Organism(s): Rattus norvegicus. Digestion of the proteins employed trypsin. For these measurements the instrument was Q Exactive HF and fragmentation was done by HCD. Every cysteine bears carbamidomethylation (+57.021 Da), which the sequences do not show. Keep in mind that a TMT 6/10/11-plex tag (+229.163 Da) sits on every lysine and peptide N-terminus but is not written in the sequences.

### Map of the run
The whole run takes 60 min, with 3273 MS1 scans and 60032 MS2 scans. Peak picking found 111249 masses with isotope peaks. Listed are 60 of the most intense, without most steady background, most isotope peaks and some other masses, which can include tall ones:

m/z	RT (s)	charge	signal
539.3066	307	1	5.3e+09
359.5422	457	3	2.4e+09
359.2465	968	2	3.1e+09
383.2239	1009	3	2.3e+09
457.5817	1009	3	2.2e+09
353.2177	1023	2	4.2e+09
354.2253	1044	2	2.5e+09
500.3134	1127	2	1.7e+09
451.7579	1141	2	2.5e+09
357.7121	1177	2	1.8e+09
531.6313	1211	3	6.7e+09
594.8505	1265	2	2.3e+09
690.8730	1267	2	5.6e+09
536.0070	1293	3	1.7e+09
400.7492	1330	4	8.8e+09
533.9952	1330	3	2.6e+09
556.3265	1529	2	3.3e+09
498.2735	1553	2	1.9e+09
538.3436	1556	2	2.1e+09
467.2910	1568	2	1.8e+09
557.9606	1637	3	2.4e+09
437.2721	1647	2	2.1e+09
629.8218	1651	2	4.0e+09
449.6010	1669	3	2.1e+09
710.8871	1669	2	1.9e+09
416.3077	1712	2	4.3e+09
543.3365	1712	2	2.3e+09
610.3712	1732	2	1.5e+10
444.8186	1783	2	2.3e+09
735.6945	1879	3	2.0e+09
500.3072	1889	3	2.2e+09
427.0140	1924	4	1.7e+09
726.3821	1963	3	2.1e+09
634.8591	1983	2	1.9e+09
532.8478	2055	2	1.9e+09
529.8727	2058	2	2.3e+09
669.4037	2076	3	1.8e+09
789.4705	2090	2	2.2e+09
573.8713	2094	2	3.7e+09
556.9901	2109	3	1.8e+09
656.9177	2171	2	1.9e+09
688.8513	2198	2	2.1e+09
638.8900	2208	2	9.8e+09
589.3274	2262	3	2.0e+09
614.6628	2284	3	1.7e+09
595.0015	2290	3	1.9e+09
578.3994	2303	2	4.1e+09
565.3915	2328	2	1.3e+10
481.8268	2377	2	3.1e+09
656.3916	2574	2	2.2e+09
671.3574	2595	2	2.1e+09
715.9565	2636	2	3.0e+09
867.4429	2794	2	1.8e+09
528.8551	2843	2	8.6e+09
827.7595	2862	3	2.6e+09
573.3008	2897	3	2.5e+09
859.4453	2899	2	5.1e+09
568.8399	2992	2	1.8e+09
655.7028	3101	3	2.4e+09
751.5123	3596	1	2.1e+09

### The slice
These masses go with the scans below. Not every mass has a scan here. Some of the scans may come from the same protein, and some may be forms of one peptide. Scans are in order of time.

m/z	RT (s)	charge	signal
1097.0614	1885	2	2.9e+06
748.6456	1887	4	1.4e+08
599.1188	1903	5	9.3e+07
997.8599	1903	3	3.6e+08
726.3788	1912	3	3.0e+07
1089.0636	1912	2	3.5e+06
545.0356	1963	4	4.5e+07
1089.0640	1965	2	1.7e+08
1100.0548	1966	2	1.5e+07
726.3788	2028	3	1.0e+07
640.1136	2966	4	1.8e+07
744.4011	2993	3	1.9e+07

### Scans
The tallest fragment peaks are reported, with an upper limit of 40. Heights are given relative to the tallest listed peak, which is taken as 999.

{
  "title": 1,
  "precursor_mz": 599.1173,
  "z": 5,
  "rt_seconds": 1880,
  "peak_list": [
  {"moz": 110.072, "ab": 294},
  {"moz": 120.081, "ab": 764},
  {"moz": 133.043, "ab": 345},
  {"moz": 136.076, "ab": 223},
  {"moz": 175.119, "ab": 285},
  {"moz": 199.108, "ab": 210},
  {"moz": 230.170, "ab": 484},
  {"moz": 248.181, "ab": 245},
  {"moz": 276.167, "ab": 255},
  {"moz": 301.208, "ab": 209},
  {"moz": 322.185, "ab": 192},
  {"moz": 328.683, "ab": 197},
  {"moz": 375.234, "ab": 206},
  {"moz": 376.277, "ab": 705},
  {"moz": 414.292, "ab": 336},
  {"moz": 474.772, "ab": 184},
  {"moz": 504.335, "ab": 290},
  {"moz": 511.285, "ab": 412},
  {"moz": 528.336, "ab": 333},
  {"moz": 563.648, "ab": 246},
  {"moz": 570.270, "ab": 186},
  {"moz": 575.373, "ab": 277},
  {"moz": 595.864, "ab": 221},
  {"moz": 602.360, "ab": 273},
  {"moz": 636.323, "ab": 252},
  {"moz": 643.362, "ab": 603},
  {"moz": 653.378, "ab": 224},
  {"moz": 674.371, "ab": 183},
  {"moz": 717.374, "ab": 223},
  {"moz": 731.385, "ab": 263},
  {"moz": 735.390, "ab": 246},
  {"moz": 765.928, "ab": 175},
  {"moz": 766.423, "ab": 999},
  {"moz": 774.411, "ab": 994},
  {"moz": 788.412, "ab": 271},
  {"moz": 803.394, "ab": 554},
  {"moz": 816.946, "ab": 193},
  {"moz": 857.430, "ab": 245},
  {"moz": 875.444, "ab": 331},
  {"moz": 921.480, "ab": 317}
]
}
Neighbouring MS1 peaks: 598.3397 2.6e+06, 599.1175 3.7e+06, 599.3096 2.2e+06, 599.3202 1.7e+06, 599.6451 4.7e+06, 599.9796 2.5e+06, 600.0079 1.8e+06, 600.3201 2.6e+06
Assignment: AINDCPTSSLATPEDKEQ[Deamidated]AQK (highly likely)
Protein: Prolactin (Prl, P01237)
Annotation: imm C(cam) = 133.04, cleaved tag = 230.17, b1 = 301.21, y1 = 376.28, b2 = 414.29, y2 = 504.34, y9^3 = 511.29, b3 = 528.34, y3 = 575.37, y6^2 = 595.86, b4 = 643.36, y7^2 = 653.38, y9^2 = 766.42, b5 = 803.39, y10^2 = 816.95

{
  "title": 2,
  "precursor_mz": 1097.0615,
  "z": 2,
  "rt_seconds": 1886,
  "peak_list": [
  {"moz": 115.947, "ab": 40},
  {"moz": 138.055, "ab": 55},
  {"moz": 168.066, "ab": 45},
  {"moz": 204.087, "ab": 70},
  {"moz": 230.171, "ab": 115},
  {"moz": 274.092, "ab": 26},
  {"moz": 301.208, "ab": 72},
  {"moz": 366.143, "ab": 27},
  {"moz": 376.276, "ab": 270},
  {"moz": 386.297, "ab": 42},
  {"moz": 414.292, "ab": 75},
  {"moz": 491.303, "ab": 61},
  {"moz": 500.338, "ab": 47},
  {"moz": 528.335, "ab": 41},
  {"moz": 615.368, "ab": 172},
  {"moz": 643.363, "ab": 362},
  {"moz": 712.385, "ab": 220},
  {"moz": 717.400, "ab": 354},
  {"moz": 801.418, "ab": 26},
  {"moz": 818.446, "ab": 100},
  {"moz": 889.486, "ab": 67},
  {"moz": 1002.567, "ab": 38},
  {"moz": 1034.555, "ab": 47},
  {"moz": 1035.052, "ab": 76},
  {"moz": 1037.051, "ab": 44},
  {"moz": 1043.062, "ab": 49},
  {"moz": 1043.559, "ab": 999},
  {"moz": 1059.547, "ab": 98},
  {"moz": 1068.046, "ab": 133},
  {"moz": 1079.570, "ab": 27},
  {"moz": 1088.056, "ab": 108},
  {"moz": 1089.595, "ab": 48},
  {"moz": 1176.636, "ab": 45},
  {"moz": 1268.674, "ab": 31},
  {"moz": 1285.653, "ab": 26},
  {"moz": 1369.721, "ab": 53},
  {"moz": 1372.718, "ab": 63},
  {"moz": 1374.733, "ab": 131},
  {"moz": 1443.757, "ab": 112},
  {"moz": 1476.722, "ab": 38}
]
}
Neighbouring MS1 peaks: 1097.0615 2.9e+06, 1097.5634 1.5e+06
Relative to scan 1, this peptide measures about 798.44 Da lighter. Recurring here: that scan's b1, b2, b3, b4 and y1.
Assignment: AINDCP[Oxidation]TSSLATPEDK (more likely than not)
Protein: Prolactin (Prl, P01237), if the peptide is right
Annotation: cleaved tag = 230.17, b1 = 301.21, y1 = 376.28, a2 = 386.30, b2 = 414.29, y2 = 491.30, a3 = 500.34, b3 = 528.34, a4 = 615.37, b4 = 643.36, y4 = 717.40, y5-17 = 801.42, y5 = 818.45, y6 = 889.49, y7 = 1002.57, precursor-18^2 = 1088.06, y8 = 1089.60, y9 = 1176.64, y11-18 = 1372.72, b12 = 1476.72

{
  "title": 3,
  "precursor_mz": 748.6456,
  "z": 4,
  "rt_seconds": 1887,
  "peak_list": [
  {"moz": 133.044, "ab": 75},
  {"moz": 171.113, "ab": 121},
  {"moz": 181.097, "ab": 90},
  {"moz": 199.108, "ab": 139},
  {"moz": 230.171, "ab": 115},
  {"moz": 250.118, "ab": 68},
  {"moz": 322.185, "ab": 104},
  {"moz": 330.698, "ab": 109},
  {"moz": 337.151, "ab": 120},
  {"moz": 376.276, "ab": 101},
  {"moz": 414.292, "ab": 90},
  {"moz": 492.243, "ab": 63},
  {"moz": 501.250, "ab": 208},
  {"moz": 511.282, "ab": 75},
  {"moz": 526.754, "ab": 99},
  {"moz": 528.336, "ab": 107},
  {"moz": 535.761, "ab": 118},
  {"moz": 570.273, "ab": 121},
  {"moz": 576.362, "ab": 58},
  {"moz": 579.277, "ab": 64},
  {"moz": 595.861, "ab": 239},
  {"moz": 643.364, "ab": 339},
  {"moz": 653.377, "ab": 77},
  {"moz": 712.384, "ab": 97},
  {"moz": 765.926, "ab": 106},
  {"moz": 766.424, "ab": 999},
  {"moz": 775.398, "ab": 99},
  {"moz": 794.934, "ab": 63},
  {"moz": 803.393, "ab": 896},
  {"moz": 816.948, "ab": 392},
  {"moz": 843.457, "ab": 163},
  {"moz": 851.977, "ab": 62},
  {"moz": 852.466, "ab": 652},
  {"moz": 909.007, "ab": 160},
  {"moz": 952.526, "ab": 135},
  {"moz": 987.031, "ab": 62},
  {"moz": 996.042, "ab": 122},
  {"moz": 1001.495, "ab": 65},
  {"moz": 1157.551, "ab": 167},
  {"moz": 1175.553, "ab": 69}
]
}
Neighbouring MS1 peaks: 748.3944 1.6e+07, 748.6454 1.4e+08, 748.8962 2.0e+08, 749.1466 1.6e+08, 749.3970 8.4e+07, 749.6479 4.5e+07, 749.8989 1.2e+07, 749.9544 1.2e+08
The same neutral mass as scan 1, at another charge and at about the same time. A modification may sit on another residue here, which would move the fragments between the two sites. Shared peaks include scan 1's b4, b5, y1, y6^2, y7^2, y9^2, y9^3 and y10^2.
Assignment: AINDCPTSSLATPEDKEQAQ[Deamidated]K (highly likely) or AINDCPTSSLATPEDKEQ[Deamidated]AQK (less likely)
The peaks do not settle the modification site.
Protein: Prolactin (Prl, P01237)
Annotation, assuming the first: imm C(cam) = 133.04, int PT-28 = 171.11, int PT-18 = 181.10, int PT = 199.11, cleaved tag = 230.17, y1 = 376.28, b2 = 414.29, y9^3 = 511.28, b3 = 528.34, y3 = 576.36, y6^2 = 595.86, b4 = 643.36, y7^2 = 653.38, y9^2 = 766.42, a5 = 775.40, b5 = 803.39, y10^2 = 816.95, y11-18^2 = 843.46, y11^2 = 852.47, y12^2 = 909.01, y13^2 = 952.53, y14-18^2 = 987.03, y14^2 = 996.04, b7 = 1001.50, b9-18 = 1157.55, b9 = 1175.55

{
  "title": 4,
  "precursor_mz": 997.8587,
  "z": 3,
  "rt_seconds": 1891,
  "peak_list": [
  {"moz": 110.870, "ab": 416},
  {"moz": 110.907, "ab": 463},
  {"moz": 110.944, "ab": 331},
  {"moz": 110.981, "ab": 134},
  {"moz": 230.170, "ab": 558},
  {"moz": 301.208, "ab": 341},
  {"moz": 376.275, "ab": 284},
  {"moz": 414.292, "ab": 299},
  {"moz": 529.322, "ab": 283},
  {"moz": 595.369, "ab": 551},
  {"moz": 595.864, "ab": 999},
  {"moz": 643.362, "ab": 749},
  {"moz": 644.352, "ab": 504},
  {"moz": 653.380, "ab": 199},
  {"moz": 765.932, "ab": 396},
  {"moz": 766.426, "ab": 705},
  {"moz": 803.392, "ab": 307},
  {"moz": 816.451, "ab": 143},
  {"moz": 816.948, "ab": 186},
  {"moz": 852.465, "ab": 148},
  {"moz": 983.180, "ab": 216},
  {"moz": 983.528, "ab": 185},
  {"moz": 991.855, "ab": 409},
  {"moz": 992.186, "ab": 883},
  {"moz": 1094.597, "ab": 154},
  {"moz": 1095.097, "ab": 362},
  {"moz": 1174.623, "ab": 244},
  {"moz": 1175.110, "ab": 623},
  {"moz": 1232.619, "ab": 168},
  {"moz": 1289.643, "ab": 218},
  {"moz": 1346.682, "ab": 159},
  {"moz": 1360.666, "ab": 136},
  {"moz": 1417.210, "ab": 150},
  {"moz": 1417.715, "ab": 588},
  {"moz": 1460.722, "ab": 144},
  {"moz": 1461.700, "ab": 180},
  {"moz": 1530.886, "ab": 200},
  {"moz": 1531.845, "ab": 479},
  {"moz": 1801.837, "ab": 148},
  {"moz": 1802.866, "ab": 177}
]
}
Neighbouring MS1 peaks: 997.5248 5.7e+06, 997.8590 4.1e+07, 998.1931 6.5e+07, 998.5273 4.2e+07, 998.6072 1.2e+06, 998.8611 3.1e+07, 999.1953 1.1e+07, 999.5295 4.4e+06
The same neutral mass as scan 3, in a different charge state and at about the same time. The peaks in common include that scan's b4, b5, y1, y6^2, y7^2, y9^2, y10^2 and y11^2.
Assignment: AINDCPTSSLATPEDKEQAQ[Deamidated]K (about even) or AINDCPTSSLATPEDKEQ[Deamidated]AQK (about even)
The peaks do not settle the modification site.
Protein: Prolactin (Prl, P01237)
Annotation, assuming the first: cleaved tag = 230.17, b1 = 301.21, y1 = 376.28, b2 = 414.29, y6^2 = 595.86, b4 = 643.36, y7^2 = 653.38, y9^2 = 766.43, b5 = 803.39, y10^2 = 816.95, y11^2 = 852.47, precursor-18^3 = 991.86, precursor-17^3 = 992.19, y16^2 = 1095.10, y17^2 = 1175.11, y18^2 = 1232.62, y19^2 = 1289.64, b12 = 1460.72, y9 = 1531.85, b15 = 1801.84

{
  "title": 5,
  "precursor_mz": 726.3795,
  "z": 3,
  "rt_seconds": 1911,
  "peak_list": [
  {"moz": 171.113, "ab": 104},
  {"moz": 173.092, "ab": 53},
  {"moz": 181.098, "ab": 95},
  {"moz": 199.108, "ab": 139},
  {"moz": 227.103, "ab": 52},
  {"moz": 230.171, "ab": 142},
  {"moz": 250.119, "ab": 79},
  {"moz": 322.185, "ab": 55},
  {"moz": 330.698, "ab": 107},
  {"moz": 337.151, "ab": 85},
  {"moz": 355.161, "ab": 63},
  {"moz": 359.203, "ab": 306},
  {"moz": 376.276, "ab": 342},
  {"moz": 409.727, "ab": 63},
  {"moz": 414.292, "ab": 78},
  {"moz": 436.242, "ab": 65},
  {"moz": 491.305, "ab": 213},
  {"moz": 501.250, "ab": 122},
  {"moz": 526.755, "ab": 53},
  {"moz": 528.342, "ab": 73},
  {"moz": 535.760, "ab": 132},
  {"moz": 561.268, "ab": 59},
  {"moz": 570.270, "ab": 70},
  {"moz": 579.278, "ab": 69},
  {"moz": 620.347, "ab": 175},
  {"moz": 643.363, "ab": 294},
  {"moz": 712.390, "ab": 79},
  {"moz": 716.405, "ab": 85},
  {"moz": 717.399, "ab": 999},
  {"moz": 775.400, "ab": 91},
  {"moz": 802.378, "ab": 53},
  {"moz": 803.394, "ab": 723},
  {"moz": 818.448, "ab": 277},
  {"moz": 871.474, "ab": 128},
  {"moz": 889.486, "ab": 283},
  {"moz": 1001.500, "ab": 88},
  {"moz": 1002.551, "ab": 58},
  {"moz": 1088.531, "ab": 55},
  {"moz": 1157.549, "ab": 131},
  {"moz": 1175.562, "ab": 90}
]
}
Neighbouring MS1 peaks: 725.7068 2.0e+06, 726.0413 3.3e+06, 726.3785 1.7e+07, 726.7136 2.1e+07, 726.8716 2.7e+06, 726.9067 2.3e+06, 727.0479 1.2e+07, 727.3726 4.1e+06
Relative to scan 1, this peptide measures about 814.43 Da lighter. The peaks in common include scan 1's b2, b3, b4, b5 and y1. Moved by the same mass, divided by the ion's charge: scan 1's y9^2 to 359.20 (y4^2 here), y10^2 to 409.73 (y5^2 here).
Assignment: AINDCPTSSLATPEDK (almost certain)
Protein: Prolactin (Prl, P01237)
Annotation: int PT-28 = 171.11, int AT = 173.09, int PT-18 = 181.10, int PT = 199.11, int PE = 227.10, cleaved tag = 230.17, y4^2 = 359.20, y1 = 376.28, y5^2 = 409.73, b2 = 414.29, y6-18^2 = 436.24, y2 = 491.31, b3 = 528.34, y3 = 620.35, b4 = 643.36, y4 = 717.40, a5 = 775.40, b5 = 803.39, y5 = 818.45, y6-18 = 871.47, y6 = 889.49, b7 = 1001.50, b8 = 1088.53, b9-18 = 1157.55, b9 = 1175.56

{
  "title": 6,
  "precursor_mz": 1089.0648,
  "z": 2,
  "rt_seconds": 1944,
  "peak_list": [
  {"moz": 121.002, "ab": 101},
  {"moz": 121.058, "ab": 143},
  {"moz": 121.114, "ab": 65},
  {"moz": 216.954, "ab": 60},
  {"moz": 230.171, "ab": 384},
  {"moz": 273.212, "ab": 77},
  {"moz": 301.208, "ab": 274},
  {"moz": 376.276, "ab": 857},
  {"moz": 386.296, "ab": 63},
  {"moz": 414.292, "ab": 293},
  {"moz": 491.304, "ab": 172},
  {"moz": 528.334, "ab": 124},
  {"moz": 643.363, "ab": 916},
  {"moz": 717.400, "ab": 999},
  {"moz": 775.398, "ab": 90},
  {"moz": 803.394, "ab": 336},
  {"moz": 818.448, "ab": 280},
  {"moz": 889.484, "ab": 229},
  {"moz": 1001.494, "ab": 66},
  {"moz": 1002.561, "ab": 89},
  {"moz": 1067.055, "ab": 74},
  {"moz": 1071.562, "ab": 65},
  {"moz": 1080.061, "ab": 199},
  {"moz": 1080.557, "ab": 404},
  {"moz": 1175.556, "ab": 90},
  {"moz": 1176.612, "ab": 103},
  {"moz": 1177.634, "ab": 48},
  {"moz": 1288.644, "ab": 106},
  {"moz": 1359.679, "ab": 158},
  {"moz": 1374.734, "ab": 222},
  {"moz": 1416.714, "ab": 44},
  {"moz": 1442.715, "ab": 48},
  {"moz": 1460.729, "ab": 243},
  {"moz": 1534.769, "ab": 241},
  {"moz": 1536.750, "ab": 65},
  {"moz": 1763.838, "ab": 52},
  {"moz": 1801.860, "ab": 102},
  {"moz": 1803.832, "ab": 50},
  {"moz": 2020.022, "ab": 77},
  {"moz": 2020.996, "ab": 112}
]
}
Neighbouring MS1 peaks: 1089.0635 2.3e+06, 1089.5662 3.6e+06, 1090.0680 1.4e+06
The same neutral mass as scan 5, at another charge. Shared peaks include scan 5's b5, b7, b9, y1, y2, y4, y5 and y6.
Assignment: AINDCPTSSLATPEDK (almost certain)
Protein: Prolactin (Prl, P01237)
Annotation: cleaved tag = 230.17, a1 = 273.21, b1 = 301.21, y1 = 376.28, a2 = 386.30, b2 = 414.29, y2 = 491.30, b3 = 528.33, b4 = 643.36, y4 = 717.40, a5 = 775.40, b5 = 803.39, y5 = 818.45, y6 = 889.48, b7 = 1001.49, y7 = 1002.56, precursor-18^2 = 1080.06, precursor-17^2 = 1080.56, b9 = 1175.56, b10 = 1288.64, b11 = 1359.68, y11 = 1374.73, b12-18 = 1442.72, b12 = 1460.73, y12 = 1534.77, y14 = 1763.84, b15 = 1801.86

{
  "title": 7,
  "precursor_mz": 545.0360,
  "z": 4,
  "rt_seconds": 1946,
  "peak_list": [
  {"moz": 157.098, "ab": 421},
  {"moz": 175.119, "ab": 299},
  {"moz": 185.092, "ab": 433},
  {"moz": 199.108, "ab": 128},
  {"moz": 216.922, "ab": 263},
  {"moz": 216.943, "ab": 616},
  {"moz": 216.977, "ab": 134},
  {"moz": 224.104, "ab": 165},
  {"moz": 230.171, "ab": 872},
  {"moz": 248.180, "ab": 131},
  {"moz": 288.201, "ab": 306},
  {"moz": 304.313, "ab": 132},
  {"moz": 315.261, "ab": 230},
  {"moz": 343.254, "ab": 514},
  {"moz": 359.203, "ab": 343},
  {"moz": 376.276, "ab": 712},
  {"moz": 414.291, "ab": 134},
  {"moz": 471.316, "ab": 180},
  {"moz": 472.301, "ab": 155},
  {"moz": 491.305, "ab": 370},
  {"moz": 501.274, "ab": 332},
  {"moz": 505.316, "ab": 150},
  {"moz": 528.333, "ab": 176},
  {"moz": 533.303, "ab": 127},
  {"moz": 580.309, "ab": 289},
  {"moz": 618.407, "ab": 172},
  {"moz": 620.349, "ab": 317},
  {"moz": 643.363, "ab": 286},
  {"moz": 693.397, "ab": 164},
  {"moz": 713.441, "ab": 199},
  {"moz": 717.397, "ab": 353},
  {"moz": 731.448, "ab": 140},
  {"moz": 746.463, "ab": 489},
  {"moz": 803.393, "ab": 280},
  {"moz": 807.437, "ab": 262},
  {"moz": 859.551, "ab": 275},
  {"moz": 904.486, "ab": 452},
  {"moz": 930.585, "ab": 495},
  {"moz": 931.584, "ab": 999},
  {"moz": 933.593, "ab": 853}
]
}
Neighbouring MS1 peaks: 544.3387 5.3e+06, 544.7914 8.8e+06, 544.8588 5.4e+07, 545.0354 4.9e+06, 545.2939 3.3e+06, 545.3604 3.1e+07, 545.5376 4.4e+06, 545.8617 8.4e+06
Same neutral mass as scan 6, in a different charge state and at about the same time. Recurring here: that scan's b2, b3, b4, b5, y1, y2 and y4.
Assignment: AINDCPTSSLATPEDK (almost certain)
Protein: Prolactin (Prl, P01237)
Annotation: cleaved tag = 230.17, y4^2 = 359.20, y1 = 376.28, b2 = 414.29, y2 = 491.31, b3 = 528.33, y9-17^2 = 580.31, y3 = 620.35, b4 = 643.36, y4 = 717.40, b5 = 803.39

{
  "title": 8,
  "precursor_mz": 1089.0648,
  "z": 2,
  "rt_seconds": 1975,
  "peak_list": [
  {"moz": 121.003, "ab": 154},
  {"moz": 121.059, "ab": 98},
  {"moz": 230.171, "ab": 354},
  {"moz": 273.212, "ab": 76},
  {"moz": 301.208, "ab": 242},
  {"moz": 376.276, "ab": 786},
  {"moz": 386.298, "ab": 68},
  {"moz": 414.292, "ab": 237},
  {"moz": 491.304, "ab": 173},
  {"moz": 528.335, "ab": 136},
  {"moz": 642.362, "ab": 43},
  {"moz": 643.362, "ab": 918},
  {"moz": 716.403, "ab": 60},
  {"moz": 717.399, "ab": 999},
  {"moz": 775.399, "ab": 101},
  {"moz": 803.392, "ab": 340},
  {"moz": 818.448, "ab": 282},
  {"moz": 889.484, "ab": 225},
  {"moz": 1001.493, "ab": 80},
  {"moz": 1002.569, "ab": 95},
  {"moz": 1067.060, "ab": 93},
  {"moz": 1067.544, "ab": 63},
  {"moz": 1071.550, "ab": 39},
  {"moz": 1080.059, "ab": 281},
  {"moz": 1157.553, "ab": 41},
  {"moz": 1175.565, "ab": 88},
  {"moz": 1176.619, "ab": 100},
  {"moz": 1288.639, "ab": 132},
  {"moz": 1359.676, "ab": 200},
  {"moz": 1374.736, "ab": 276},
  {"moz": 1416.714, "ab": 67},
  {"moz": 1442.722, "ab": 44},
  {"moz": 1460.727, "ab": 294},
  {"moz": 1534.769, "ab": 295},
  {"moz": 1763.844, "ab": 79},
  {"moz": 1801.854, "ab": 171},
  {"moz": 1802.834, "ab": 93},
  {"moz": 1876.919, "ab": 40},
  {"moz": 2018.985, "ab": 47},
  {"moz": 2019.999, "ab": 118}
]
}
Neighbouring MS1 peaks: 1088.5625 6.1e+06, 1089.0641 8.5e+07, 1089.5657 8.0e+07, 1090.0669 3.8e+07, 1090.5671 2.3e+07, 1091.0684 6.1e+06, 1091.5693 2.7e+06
The same precursor as scan 6. Recurring here: that scan's y2, y4, y5, y6, y7, y11, y12 and y14.
Assignment: AINDCPTSSLATPEDK (almost certain)
Protein: Prolactin (Prl, P01237)
Annotation: cleaved tag = 230.17, a1 = 273.21, b1 = 301.21, y1 = 376.28, a2 = 386.30, b2 = 414.29, y2 = 491.30, b3 = 528.34, b4 = 643.36, y4 = 717.40, a5 = 775.40, b5 = 803.39, y5 = 818.45, y6 = 889.48, b7 = 1001.49, y7 = 1002.57, precursor-18^2 = 1080.06, b9-18 = 1157.55, b9 = 1175.57, b10 = 1288.64, b11 = 1359.68, y11 = 1374.74, b12-18 = 1442.72, b12 = 1460.73, y12 = 1534.77, y14 = 1763.84, b15 = 1801.85, y15 = 1876.92

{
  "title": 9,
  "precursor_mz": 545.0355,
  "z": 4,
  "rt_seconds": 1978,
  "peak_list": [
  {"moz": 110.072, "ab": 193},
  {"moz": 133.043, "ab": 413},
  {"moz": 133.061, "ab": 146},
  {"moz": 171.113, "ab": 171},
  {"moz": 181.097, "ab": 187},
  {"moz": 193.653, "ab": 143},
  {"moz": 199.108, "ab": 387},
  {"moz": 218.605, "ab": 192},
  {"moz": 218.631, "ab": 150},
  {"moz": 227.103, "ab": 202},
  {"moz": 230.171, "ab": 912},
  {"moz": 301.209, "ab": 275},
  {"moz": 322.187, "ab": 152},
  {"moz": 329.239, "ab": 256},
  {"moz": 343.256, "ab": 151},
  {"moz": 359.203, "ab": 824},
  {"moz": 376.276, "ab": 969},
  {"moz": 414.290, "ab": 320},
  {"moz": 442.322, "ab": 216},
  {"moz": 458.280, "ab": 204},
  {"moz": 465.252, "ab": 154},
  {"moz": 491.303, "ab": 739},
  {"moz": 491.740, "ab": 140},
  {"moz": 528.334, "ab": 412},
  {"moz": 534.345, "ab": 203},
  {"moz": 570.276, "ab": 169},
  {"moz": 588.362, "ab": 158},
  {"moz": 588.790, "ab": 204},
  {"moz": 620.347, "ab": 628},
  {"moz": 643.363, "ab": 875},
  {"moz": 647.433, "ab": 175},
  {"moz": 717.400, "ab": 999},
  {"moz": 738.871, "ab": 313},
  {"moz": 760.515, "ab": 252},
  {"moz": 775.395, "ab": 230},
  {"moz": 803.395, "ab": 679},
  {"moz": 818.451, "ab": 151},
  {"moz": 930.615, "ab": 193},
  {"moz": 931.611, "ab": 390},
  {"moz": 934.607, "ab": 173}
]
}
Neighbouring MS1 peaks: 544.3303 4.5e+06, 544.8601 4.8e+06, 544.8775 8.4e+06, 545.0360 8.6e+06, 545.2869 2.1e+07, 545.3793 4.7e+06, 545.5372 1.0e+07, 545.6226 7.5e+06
Same precursor as scan 7. The peaks in common include that scan's b3, b4, b5, y1, y2, y3, y4 and y4^2.
Assignment: AINDCPTSSLATPEDK (almost certain)
Protein: Prolactin (Prl, P01237)
Annotation: imm C(cam) = 133.04, int PT-28 = 171.11, int PT-18 = 181.10, int PT = 199.11, int PE = 227.10, cleaved tag = 230.17, b1 = 301.21, y4^2 = 359.20, y1 = 376.28, b2 = 414.29, y2 = 491.30, b3 = 528.33, y3 = 620.35, b4 = 643.36, y4 = 717.40, a5 = 775.40, b5 = 803.40, y5 = 818.45

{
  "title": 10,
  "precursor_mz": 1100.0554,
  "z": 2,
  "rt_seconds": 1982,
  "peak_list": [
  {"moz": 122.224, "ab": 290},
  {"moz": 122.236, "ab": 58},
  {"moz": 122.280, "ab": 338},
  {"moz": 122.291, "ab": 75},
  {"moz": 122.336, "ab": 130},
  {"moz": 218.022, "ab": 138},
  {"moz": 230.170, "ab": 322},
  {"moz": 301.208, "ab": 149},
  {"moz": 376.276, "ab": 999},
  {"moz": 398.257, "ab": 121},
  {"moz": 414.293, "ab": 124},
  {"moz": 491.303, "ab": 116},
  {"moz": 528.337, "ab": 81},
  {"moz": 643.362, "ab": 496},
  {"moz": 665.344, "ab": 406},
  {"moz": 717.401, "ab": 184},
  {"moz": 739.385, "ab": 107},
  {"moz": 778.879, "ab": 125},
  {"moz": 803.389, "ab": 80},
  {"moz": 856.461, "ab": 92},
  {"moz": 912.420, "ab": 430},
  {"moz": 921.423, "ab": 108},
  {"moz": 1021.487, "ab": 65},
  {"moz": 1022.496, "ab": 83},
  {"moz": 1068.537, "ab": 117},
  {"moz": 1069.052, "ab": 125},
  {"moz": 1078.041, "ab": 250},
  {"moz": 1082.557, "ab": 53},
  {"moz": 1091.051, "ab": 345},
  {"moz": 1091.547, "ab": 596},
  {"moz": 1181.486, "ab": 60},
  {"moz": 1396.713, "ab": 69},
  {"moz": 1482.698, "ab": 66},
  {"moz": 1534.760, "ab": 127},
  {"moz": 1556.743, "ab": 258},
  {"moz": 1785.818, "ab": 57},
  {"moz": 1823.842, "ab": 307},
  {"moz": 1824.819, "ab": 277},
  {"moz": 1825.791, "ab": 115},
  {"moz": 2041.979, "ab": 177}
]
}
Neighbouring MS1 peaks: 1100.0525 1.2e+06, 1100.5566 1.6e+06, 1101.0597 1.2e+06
Relative to scan 5, the neutral mass is about 21.98 Da heavier. Shared peaks include scan 5's b2, b3, b4, b5, y1 and y2. Moved by the same mass: that scan's y4 to 739.39.
Assignment: AINDCPTSSLATPEDK, carrying a sodium ion in place of a proton (+21.982 Da) at an undetermined site (highly likely)
Protein: Prolactin (Prl, P01237)
Annotation: cleaved tag = 230.17, b1 = 301.21, y1 = 376.28, b2 = 414.29, y2 = 491.30, b3 = 528.34, b4 = 643.36, y4 = 739.39, y12^2 = 778.88, b5 = 803.39, precursor-18^2 = 1091.05, precursor-17^2 = 1091.55, y11 = 1396.71, y12 = 1556.74, y14 = 1785.82, b15 = 1823.84

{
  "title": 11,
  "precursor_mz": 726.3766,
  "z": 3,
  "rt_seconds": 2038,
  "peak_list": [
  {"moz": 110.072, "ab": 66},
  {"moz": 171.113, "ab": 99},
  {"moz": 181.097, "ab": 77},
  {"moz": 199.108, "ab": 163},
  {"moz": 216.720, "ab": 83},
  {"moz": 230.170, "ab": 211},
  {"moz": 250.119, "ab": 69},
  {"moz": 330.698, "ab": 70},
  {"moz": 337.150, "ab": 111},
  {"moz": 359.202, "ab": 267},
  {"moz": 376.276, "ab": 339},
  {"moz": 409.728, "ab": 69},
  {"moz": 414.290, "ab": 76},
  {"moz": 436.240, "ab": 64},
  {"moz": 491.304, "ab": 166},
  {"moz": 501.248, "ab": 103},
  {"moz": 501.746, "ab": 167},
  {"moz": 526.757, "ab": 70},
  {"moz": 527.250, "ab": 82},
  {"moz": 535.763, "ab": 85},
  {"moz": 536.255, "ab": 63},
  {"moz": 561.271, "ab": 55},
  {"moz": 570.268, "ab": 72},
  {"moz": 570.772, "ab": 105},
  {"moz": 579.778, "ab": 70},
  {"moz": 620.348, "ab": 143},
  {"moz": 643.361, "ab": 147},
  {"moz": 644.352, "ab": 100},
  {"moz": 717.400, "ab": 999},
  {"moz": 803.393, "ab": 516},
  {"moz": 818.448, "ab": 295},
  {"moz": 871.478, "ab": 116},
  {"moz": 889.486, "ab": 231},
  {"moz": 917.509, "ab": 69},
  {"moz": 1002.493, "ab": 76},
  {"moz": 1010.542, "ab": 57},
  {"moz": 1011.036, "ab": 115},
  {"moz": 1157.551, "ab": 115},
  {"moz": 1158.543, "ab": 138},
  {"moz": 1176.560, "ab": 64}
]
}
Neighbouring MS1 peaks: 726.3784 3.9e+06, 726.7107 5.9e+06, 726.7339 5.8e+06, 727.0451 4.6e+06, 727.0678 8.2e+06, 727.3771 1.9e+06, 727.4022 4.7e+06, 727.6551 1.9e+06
The same neutral mass as scan 9, in a different charge state. The peaks in common include that scan's b4, b5, y1, y2, y3, y4, y4^2 and y5.
Assignment: AINDCPTSSLATPEDK (almost certain)
Protein: Prolactin (Prl, P01237)
Annotation: int PT-28 = 171.11, int PT-18 = 181.10, int PT = 199.11, cleaved tag = 230.17, y4^2 = 359.20, y1 = 376.28, y5^2 = 409.73, b2 = 414.29, y6-18^2 = 436.24, y2 = 491.30, y3 = 620.35, b4 = 643.36, y4 = 717.40, b5 = 803.39, y5 = 818.45, y6-18 = 871.48, y6 = 889.49, b9-18 = 1157.55, b9-17 = 1158.54

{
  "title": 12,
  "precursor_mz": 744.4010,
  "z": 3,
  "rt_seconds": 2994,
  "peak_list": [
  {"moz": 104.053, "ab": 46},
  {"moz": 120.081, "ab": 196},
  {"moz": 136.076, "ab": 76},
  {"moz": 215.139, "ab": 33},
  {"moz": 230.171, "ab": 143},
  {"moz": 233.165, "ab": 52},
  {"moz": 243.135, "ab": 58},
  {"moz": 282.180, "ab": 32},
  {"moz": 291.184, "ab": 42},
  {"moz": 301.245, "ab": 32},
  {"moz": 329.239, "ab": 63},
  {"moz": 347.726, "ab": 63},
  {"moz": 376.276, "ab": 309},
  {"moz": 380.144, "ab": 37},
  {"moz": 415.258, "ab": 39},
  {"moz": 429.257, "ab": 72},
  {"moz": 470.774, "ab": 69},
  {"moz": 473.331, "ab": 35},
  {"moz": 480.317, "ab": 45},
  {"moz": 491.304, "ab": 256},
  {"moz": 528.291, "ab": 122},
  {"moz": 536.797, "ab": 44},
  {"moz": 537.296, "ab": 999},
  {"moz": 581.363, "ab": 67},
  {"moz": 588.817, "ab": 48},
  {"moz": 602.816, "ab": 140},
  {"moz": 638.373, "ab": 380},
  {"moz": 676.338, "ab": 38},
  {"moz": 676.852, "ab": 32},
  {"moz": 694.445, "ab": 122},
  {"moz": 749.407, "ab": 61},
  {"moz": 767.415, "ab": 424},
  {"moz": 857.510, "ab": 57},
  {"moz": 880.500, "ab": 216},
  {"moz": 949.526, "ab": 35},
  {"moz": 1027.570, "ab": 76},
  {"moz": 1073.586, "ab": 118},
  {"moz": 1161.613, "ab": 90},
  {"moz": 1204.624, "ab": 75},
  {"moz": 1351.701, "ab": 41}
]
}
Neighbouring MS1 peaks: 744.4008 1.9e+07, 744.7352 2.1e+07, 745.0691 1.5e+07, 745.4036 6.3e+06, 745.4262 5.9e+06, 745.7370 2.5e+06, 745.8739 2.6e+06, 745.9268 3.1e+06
Assignment: IHTLYTDMFIEFDK (almost certain)
Protein: Prolactin (Prl, P01237)
Annotation: imm M = 104.05, imm F = 120.08, imm Y = 136.08, int TL = 215.14, cleaved tag = 230.17, int IE = 243.14, b3-18^2 = 282.18, b3^2 = 291.18, b4^2 = 347.73, y1 = 376.28, int YTD = 380.14, b5^2 = 429.26, b6-18^2 = 470.77, b2 = 480.32, y2 = 491.30, b7-18^2 = 528.29, b7^2 = 537.30, b3 = 581.36, b8^2 = 602.82, y3 = 638.37, b4 = 694.45, y4-18 = 749.41, y4 = 767.42, b5 = 857.51, y5 = 880.50, y6 = 1027.57, b7 = 1073.59, b8 = 1204.62, b9 = 1351.70

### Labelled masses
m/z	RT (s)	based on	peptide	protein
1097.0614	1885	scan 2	AINDCP[Oxidation]TSSLATPEDK (uncertain)	Prl, if the peptide is right
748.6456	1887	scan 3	AINDCPTSSLATPEDKEQAQ[Deamidated]K (site uncertain)	Prl
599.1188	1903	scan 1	AINDCPTSSLATPEDKEQ[Deamidated]AQK	Prl
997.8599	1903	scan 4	AINDCPTSSLATPEDKEQAQ[Deamidated]K (site uncertain)	Prl
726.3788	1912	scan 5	AINDCPTSSLATPEDK	Prl
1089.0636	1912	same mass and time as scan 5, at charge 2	AINDCPTSSLATPEDK	Prl
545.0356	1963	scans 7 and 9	AINDCPTSSLATPEDK	Prl
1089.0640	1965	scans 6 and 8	AINDCPTSSLATPEDK	Prl
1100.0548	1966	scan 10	AINDCPTSSLATPEDK plus a sodium ion in place of a proton (+21.982 Da), site not determined	Prl
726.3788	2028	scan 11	AINDCPTSSLATPEDK	Prl
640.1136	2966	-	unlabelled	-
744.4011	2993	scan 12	IHTLYTDMFIEFDK	Prl

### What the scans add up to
- Scans 1, 3, 4, 5, 6, 7, 8, 9, 10, 11 and 12: 3 peptides of Prolactin (Prl, P01237). These scans cover residues 56-69 and 81-101 of its 226 residues. Scan 2 may belong here too.